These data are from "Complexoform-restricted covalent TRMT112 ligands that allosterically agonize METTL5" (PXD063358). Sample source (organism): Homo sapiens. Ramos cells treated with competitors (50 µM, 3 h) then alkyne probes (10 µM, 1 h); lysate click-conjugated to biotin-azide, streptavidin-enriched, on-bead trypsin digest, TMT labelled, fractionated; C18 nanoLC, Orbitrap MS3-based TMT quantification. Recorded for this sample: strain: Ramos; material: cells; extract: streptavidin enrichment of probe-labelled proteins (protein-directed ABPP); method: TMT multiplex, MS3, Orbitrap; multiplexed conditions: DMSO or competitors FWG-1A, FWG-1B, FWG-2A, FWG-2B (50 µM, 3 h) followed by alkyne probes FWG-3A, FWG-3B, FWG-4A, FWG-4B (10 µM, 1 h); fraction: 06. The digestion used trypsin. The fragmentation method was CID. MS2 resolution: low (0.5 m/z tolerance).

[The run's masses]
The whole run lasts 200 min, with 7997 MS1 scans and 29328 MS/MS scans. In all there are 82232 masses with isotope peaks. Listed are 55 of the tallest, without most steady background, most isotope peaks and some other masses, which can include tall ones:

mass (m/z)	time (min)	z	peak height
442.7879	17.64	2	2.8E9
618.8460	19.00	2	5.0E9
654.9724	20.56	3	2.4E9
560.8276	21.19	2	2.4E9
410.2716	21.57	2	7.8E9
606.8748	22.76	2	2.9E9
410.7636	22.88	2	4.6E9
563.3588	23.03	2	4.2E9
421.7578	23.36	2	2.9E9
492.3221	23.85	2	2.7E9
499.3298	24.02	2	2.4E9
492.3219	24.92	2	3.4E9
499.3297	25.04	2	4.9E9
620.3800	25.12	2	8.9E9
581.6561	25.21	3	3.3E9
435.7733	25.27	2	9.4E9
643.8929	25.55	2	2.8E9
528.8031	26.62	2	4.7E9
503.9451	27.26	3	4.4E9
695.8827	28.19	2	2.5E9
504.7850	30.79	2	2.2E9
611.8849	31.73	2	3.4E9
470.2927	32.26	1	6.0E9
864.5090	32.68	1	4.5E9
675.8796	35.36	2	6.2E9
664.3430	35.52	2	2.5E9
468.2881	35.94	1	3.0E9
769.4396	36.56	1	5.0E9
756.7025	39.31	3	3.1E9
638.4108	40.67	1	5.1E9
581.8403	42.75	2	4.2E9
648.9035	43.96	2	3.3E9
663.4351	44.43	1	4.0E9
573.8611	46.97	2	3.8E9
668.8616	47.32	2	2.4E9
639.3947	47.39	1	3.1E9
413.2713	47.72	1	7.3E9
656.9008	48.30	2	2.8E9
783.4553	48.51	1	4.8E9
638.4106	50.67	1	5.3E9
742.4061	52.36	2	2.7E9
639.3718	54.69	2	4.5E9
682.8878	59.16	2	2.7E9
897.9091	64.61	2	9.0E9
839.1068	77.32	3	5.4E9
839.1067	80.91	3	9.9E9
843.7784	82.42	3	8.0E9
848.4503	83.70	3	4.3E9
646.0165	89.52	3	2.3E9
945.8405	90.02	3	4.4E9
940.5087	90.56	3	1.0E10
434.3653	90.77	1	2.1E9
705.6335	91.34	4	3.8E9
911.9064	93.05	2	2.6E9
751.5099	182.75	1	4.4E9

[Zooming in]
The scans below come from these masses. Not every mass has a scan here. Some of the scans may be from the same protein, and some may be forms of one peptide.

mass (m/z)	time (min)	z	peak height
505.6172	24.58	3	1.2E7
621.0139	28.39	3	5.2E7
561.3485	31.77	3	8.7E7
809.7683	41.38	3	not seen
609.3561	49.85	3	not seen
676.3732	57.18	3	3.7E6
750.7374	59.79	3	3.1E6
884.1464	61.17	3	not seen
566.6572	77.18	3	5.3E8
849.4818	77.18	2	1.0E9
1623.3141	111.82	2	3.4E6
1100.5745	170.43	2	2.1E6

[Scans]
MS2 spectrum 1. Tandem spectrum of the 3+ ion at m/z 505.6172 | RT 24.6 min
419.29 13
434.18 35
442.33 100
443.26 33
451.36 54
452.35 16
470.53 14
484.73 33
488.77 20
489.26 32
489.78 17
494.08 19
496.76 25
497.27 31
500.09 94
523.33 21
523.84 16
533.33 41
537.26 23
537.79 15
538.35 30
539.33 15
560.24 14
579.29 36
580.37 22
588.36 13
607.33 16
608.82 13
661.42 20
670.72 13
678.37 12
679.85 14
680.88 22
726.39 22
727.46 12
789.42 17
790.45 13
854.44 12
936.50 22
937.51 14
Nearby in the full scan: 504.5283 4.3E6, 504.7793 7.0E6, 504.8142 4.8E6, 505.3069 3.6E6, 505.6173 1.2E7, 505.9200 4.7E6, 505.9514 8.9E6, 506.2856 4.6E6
Top candidate: [TMTpro]-EVQQFHPAVR
Certainty: 0.99
Alternatives: none found
Source protein: Germinal-center associated nuclear protein (MCM3AP, O60318)
Matched peaks:
419.29 13 unassigned
434.18 35 b1+
442.33 100 y4+
443.26 33 y4+ 13C
451.36 54 unassigned
452.35 16 unassigned
470.53 14 unassigned
484.73 33 unassigned
488.77 20 unassigned
489.26 32 unassigned
489.78 17 unassigned
494.08 19 unassigned
496.76 25 unassigned
497.27 31 unassigned
500.09 94 unassigned
523.33 21 unassigned
523.84 16 unassigned
533.33 41 b2+
537.26 23 b6++
537.79 15 unassigned
538.35 30 unassigned
539.33 15 unassigned
560.24 14 unassigned
579.29 36 y5+
580.37 22 unassigned
588.36 13 unassigned
607.33 16 unassigned
608.82 13 unassigned
661.42 20 b3+
670.72 13 unassigned
678.37 12 unassigned
679.85 14 unassigned
680.88 22 unassigned
726.39 22 y6+
727.46 12 y6+ 13C
789.42 17 b4+
790.45 13 unassigned
854.44 12 y7+
936.50 22 b5+
937.51 14 b5+ 13C

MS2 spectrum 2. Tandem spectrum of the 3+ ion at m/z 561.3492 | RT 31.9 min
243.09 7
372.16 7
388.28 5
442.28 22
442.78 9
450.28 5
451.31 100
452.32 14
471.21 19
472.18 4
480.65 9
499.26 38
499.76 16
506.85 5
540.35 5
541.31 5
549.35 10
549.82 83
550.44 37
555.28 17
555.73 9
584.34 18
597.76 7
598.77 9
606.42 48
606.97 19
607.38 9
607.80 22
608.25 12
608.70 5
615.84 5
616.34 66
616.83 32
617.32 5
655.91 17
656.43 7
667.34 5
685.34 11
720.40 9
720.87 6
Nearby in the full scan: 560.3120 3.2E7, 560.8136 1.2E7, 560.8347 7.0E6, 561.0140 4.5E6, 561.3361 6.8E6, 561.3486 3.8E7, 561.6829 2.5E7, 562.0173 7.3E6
Top candidate: LEEVLTNK[TMTpro]K[TMTpro]
Certainty: 0.99
Alternatives: none found
Source protein: Glutathione S-transferase omega-1 (GSTO1, P78417)
Matched peaks:
243.09 7 b2+
372.16 7 b3+
388.28 5 unassigned
442.28 22 y2++
442.78 9 unassigned
450.28 5 unassigned
451.31 100 y1+
452.32 14 y1+ 13C
471.21 19 b4+
472.18 4 b4+ 13C
480.65 9 unassigned
499.26 38 y3++
499.76 16 unassigned
506.85 5 unassigned
540.35 5 unassigned
541.31 5 unassigned
549.35 10 unassigned
549.82 83 y4++
550.44 37 unassigned
555.28 17 unassigned
555.73 9 unassigned
584.34 18 b5+
597.76 7 unassigned
598.77 9 unassigned
606.42 48 y5++
606.97 19 unassigned
607.38 9 unassigned
607.80 22 unassigned
608.25 12 unassigned
608.70 5 unassigned
615.84 5 unassigned
616.34 66 b8++
616.83 32 unassigned
617.32 5 unassigned
655.91 17 y6++
656.43 7 unassigned
667.34 5 b6-H2O+
685.34 11 b6+
720.40 9 y7++
720.87 6 unassigned

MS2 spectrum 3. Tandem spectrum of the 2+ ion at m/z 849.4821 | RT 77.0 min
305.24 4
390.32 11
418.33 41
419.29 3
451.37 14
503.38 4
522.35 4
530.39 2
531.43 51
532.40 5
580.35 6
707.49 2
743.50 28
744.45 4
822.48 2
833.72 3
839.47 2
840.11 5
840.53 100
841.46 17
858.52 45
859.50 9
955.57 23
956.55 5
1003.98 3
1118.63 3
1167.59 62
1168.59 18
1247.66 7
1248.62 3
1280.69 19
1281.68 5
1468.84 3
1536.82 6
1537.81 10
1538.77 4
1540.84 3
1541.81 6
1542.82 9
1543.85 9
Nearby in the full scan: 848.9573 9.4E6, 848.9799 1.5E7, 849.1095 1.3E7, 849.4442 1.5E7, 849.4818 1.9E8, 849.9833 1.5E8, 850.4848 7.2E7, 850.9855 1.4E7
Top candidate: [TMTpro]-LLPDDPYEK[TMTpro]
Certainty: 0.99
Alternatives: none found
Source protein: Glutathione S-transferase omega-1 (GSTO1, P78417)
Matched peaks:
305.24 4 unassigned
390.32 11 a1+
418.33 41 b1+
419.29 3 b1+ 13C
451.37 14 y1+
503.38 4 a2+
522.35 4 unassigned
530.39 2 unassigned
531.43 51 b2+
532.40 5 b2+ 13C
580.35 6 y2+
707.49 2 unassigned
743.50 28 y3+ or b4+
744.45 4 unassigned
822.48 2 y4-H2O+
833.72 3 unassigned
839.47 2 unassigned
840.11 5 unassigned
840.53 100 unassigned
841.46 17 unassigned
858.52 45 b5+
859.50 9 b5+ 13C
955.57 23 y5+ or b6+
956.55 5 unassigned
1003.98 3 unassigned
1118.63 3 b7+
1167.59 62 y7+
1168.59 18 y7+ 13C
1247.66 7 b8+
1248.62 3 b8+ 13C
1280.69 19 y8+
1281.68 5 y8+ 13C
1468.84 3 unassigned
1536.82 6 unassigned
1537.81 10 unassigned
1538.77 4 unassigned
1540.84 3 unassigned
1541.81 6 unassigned
1542.82 9 unassigned
1543.85 9 unassigned

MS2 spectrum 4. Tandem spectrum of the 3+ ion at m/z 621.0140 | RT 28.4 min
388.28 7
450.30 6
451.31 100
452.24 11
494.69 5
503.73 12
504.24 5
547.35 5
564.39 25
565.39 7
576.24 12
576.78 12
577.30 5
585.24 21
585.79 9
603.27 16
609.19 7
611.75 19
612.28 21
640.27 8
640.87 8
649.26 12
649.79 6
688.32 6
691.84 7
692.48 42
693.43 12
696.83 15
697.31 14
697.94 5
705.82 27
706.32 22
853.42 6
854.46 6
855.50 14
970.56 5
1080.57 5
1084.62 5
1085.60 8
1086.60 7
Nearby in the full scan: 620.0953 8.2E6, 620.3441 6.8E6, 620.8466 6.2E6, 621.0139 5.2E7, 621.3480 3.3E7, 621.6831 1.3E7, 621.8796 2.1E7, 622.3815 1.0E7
Top candidate: SQNK[TMTpro]EDYAGLK[TMTpro]
Certainty: 0.98
Alternatives: none found
Source protein: Glutathione S-transferase omega-1 (GSTO1, P78417)
Matched peaks:
388.28 7 unassigned
450.30 6 unassigned
451.31 100 y1+
452.24 11 y1+ 13C
494.69 5 b6-H2O++
503.73 12 b6++
504.24 5 unassigned
547.35 5 y2-NH3+
564.39 25 y2+
565.39 7 y2+ 13C
576.24 12 b7-H2O++
576.78 12 unassigned
577.30 5 unassigned
585.24 21 b7++
585.79 9 unassigned
603.27 16 y3-H2O+
609.19 7 unassigned
611.75 19 b8-H2O++
612.28 21 unassigned
640.27 8 b9-H2O++
640.87 8 unassigned
649.26 12 b9++
649.79 6 unassigned
688.32 6 unassigned
691.84 7 unassigned
692.48 42 y4+
693.43 12 y4+ 13C
696.83 15 b10-H2O++
697.31 14 unassigned
697.94 5 unassigned
705.82 27 b10++
706.32 22 unassigned
853.42 6 unassigned
854.46 6 unassigned
855.50 14 y5+
970.56 5 y6+
1080.57 5 unassigned
1084.62 5 unassigned
1085.60 8 unassigned
1086.60 7 unassigned

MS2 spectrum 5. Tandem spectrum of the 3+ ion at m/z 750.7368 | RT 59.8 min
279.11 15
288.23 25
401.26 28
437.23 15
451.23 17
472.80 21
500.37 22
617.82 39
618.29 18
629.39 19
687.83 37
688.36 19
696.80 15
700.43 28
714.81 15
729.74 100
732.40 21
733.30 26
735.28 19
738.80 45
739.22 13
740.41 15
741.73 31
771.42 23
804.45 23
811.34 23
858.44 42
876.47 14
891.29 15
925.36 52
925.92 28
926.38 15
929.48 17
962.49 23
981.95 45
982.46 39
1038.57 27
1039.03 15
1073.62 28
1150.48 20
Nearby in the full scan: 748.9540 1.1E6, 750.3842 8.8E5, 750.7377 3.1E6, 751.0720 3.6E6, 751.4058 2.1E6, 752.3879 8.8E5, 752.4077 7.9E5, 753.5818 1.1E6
Top candidate: [TMTpro]-QTQAASASQGSASAAEVLLR
Certainty: 0.99
Alternatives: none found
Source protein: BOS complex subunit NCLN (NCLN, Q969V3)
Matched peaks:
279.11 15 unassigned
288.23 25 y2+
401.26 28 y3+
437.23 15 unassigned
451.23 17 unassigned
472.80 21 unassigned
500.37 22 y4+
617.82 39 b10++
618.29 18 unassigned
629.39 19 y5+
687.83 37 b12-H2O++
688.36 19 unassigned
696.80 15 b12++
700.43 28 y6+
714.81 15 y15-H2O++
729.74 100 unassigned
732.40 21 unassigned
733.30 26 b4+
735.28 19 unassigned
738.80 45 unassigned
739.22 13 unassigned
740.41 15 b13++
741.73 31 unassigned
771.42 23 y7+
804.45 23 b5+
811.34 23 b15++
858.44 42 y8+
876.47 14 unassigned
891.29 15 unassigned
925.36 52 b17++
925.92 28 unassigned
926.38 15 unassigned
929.48 17 y9+
962.49 23 b7+
981.95 45 b18++
982.46 39 unassigned
1038.57 27 b19++
1039.03 15 unassigned
1073.62 28 y11+
1150.48 20 unassigned

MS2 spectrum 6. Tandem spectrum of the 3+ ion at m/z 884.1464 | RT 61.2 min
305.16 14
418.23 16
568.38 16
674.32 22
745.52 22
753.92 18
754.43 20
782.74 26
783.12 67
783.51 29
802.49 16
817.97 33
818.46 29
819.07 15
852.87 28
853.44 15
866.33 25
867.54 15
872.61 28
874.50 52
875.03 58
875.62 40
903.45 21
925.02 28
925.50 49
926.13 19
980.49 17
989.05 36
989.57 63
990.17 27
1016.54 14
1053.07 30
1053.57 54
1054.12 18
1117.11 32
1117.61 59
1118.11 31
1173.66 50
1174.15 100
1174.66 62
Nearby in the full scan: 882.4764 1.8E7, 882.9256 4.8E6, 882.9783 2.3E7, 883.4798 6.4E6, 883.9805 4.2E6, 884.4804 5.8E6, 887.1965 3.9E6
Top candidate: [TMTpro]-GK[TMTpro]VEIDQQQLTQQQLN[Deamidated]GN
Certainty: 0.80
Alternatives: [TMTpro]-GK[TMTpro]VEIDQQQLTQQQLNGN[Deamidated] - 0.05
The fragments leave the site open.
Source protein: PHD finger protein 6 (PHF6, Q8IWS0)
Matched peaks (best match):
305.16 14 y3+
418.23 16 y4+
568.38 16 b5++
674.32 22 y6+
745.52 22 unassigned
753.92 18 unassigned
754.43 20 b8++
782.74 26 unassigned
783.12 67 unassigned
783.51 29 unassigned
802.49 16 y7+
817.97 33 b9++
818.46 29 unassigned
819.07 15 unassigned
852.87 28 unassigned
853.44 15 unassigned
866.33 25 unassigned
867.54 15 unassigned
872.61 28 unassigned
874.50 52 b10++
875.03 58 unassigned
875.62 40 unassigned
903.45 21 y8+
925.02 28 unassigned
925.50 49 b11++
926.13 19 unassigned
980.49 17 unassigned
989.05 36 b12++
989.57 63 unassigned
990.17 27 unassigned
1016.54 14 y9+
1053.07 30 unassigned
1053.57 54 b13++
1054.12 18 unassigned
1117.11 32 unassigned
1117.61 59 b14++
1118.11 31 unassigned
1173.66 50 unassigned
1174.15 100 b15++
1174.66 62 unassigned

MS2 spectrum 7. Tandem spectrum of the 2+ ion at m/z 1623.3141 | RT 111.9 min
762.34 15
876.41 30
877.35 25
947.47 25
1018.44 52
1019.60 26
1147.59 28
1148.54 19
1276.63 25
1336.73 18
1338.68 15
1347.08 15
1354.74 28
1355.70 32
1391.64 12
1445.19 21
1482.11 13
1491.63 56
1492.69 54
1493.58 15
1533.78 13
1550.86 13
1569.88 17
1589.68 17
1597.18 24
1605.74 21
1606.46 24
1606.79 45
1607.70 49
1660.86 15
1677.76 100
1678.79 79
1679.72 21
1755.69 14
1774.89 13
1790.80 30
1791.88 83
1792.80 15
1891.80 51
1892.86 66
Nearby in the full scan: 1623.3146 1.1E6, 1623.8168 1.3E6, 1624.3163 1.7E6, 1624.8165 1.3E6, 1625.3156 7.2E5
Top candidate: unidentified

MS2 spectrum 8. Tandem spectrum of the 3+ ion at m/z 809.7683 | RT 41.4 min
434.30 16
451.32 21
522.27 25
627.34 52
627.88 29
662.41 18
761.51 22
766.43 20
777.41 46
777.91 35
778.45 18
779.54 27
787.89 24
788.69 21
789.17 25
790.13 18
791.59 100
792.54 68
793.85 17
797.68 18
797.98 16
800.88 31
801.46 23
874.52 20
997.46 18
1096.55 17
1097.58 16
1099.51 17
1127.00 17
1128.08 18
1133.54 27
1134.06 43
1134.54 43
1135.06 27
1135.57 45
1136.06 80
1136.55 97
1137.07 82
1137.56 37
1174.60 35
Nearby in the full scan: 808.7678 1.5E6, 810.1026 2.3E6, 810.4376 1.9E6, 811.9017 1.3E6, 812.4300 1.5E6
Top candidate: [TMTpro]-EVEVIGGADK[TMTpro]YHSVC[Carbamidomethyl]R
Certainty: 0.90
Alternatives: none found
Source protein: Thymidine kinase, cytosolic (TK1, P04183)
Matched peaks:
434.30 16 y3+ or b1+
451.32 21 unassigned
522.27 25 unassigned
627.34 52 y7++
627.88 29 unassigned
662.41 18 b3+
761.51 22 b4+
766.43 20 unassigned
777.41 46 y11++
777.91 35 unassigned
778.45 18 unassigned
779.54 27 unassigned
787.89 24 unassigned
788.69 21 unassigned
789.17 25 unassigned
790.13 18 unassigned
791.59 100 unassigned
792.54 68 unassigned
793.85 17 unassigned
797.68 18 unassigned
797.98 16 unassigned
800.88 31 unassigned
801.46 23 unassigned
874.52 20 b5+
997.46 18 y15++ or b13++
1096.55 17 unassigned
1097.58 16 unassigned
1099.51 17 unassigned
1127.00 17 b15++
1128.08 18 unassigned
1133.54 27 unassigned
1134.06 43 unassigned
1134.54 43 unassigned
1135.06 27 unassigned
1135.57 45 unassigned
1136.06 80 unassigned
1136.55 97 unassigned
1137.07 82 unassigned
1137.56 37 unassigned
1174.60 35 b9+

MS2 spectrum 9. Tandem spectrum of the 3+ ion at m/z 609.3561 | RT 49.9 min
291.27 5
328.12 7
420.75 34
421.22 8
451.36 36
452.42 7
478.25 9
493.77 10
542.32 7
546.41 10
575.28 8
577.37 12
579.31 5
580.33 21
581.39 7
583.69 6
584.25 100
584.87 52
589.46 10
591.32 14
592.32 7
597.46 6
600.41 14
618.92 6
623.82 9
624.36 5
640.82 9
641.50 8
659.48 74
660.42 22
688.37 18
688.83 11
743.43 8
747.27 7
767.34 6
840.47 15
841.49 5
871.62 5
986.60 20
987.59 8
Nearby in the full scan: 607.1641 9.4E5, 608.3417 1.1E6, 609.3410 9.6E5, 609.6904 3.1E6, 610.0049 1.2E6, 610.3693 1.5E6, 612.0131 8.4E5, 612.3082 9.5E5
Relative to scan 3, the neutral mass is about 128.10 Da heavier. Recurring here: that scan's y1+ and y2+. Moved by the same mass: that scan's b1+ to 546.41 (b2+ here), b2+ to 659.48 (b3+ here), b5+ to 986.60 (b6+ here).
Top candidate: K[TMTpro]LLPDDPYEK[TMTpro]
Certainty: 0.95
Alternatives: none found
Source protein: Glutathione S-transferase omega-1 (GSTO1, P78417)
Matched peaks:
291.27 5 unassigned
328.12 7 unassigned
420.75 34 y4++
421.22 8 unassigned
451.36 36 y1+
452.42 7 y1+ 13C
478.25 9 y5++
493.77 10 b6++
542.32 7 b7++
546.41 10 b2+
575.28 8 y7-H2O++
577.37 12 unassigned
579.31 5 unassigned
580.33 21 y2+
581.39 7 y2+ 13C
583.69 6 unassigned
584.25 100 y7++
584.87 52 unassigned
589.46 10 unassigned
591.32 14 unassigned
592.32 7 unassigned
597.46 6 unassigned
600.41 14 unassigned
618.92 6 unassigned
623.82 9 b8++
624.36 5 unassigned
640.82 9 y8++
641.50 8 b3-H2O+
659.48 74 b3+
660.42 22 b3+ 13C
688.37 18 b9++ or y9-H2O++
688.83 11 unassigned
743.43 8 y3+
747.27 7 unassigned
767.34 6 unassigned
840.47 15 y4+
841.49 5 y4+ 13C
871.62 5 b5+
986.60 20 b6+
987.59 8 b6+ 13C

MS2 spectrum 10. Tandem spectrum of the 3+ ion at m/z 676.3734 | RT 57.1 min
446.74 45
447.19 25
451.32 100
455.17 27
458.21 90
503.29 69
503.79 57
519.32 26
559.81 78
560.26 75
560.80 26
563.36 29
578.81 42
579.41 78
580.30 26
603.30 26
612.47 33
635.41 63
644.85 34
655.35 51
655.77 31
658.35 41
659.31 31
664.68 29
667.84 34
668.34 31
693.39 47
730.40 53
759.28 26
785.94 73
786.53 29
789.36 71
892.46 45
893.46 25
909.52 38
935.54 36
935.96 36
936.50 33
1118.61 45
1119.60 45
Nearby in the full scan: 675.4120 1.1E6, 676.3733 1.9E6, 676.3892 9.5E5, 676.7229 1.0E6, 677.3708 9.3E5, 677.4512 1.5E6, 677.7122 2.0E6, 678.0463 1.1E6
Top candidate: [TMTpro]-EC[Carbamidomethyl]GQLLISENQK[TMTpro]
Certainty: 0.90
Alternatives: none found
Source protein: PHD finger protein 6 (PHF6, Q8IWS0)
Matched peaks:
446.74 45 unassigned
447.19 25 unassigned
451.32 100 y1+
455.17 27 y5++
458.21 90 unassigned
503.29 69 b6++
503.79 57 unassigned
519.32 26 unassigned
559.81 78 b7++
560.26 75 unassigned
560.80 26 unassigned
563.36 29 unassigned
578.81 42 unassigned
579.41 78 y2+
580.30 26 y2+ 13C
603.30 26 b8++
612.47 33 unassigned
635.41 63 unassigned
644.85 34 unassigned
655.35 51 unassigned
655.77 31 unassigned
658.35 41 unassigned
659.31 31 unassigned
664.68 29 unassigned
667.84 34 b9++
668.34 31 unassigned
693.39 47 y3+
730.40 53 unassigned
759.28 26 unassigned
785.94 73 unassigned
786.53 29 unassigned
789.36 71 b11++
892.46 45 b5+
893.46 25 b5+ 13C
909.52 38 y5+
935.54 36 unassigned
935.96 36 unassigned
936.50 33 unassigned
1118.61 45 b7+
1119.60 45 unassigned

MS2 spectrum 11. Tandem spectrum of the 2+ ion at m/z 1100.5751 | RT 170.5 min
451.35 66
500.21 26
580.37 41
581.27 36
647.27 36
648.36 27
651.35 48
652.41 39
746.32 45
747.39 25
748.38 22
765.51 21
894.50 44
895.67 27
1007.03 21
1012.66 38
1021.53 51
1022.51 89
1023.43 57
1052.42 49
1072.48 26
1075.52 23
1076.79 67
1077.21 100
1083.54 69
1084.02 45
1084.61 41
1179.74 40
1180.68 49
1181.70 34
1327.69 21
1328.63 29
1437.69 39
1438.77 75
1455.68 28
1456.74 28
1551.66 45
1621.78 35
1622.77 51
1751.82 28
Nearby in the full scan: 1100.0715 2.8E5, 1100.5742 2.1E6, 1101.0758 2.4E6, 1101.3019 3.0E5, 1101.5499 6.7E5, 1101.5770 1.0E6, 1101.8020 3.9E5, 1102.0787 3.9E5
Top candidate: [TMTpro]-QTEEGSSRQENAQK[TMTpro]
Certainty: 0.65
Alternatives: none found
Source protein: Rho guanine nucleotide exchange factor 15 (ARHGEF15, O94989), if the peptide is right
Matched peaks:
451.35 66 y1+
500.21 26 unassigned
580.37 41 unassigned
581.27 36 unassigned
647.27 36 unassigned
648.36 27 unassigned
651.35 48 unassigned
652.41 39 unassigned
746.32 45 unassigned
747.39 25 unassigned
748.38 22 unassigned
765.51 21 unassigned
894.50 44 unassigned
895.67 27 unassigned
1007.03 21 unassigned
1012.66 38 unassigned
1021.53 51 y6+
1022.51 89 unassigned
1023.43 57 unassigned
1052.42 49 unassigned
1072.48 26 unassigned
1075.52 23 unassigned
1076.79 67 unassigned
1077.21 100 unassigned
1083.54 69 unassigned
1084.02 45 unassigned
1084.61 41 unassigned
1179.74 40 b8+
1180.68 49 unassigned
1181.70 34 unassigned
1327.69 21 unassigned
1328.63 29 unassigned
1437.69 39 unassigned
1438.77 75 unassigned
1455.68 28 unassigned
1456.74 28 unassigned
1551.66 45 unassigned
1621.78 35 b12+
1622.77 51 unassigned
1751.82 28 unassigned

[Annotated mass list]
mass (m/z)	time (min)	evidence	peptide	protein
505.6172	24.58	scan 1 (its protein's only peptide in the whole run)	[TMTpro]-EVQQFHPAVR	MCM3AP (rests on one peptide)
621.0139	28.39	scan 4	SQNK[TMTpro]EDYAGLK[TMTpro]	GSTO1
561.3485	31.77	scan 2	LEEVLTNK[TMTpro]K[TMTpro]	GSTO1
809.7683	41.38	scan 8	[TMTpro]-EVEVIGGADK[TMTpro]YHSVC[Carbamidomethyl]R	TK1
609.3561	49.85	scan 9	K[TMTpro]LLPDDPYEK[TMTpro]	GSTO1
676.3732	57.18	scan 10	[TMTpro]-EC[Carbamidomethyl]GQLLISENQK[TMTpro]	PHF6
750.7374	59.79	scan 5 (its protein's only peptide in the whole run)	[TMTpro]-QTQAASASQGSASAAEVLLR	NCLN (rests on one peptide)
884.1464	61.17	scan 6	[TMTpro]-GK[TMTpro]VEIDQQQLTQQQLN[Deamidated]GN (site uncertain)	PHF6
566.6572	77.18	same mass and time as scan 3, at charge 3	[TMTpro]-LLPDDPYEK[TMTpro]	GSTO1
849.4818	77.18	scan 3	[TMTpro]-LLPDDPYEK[TMTpro]	GSTO1
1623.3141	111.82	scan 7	not assigned	-
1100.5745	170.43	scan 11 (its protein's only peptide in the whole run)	[TMTpro]-QTEEGSSRQENAQK[TMTpro] (uncertain)	ARHGEF15, if the peptide is right (rests on one peptide)

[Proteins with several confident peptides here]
- Scans 2, 3, 4 and 9: 4 peptides of Glutathione S-transferase omega-1 (GSTO1, P78417). These scans cover residues 101-110, 133-143 and 153-161 of its 241 residues.
- Scans 6 and 10: 2 peptides of PHD finger protein 6 (PHF6, Q8IWS0). These scans cover residues 27-38 and 348-365 of its 365 residues.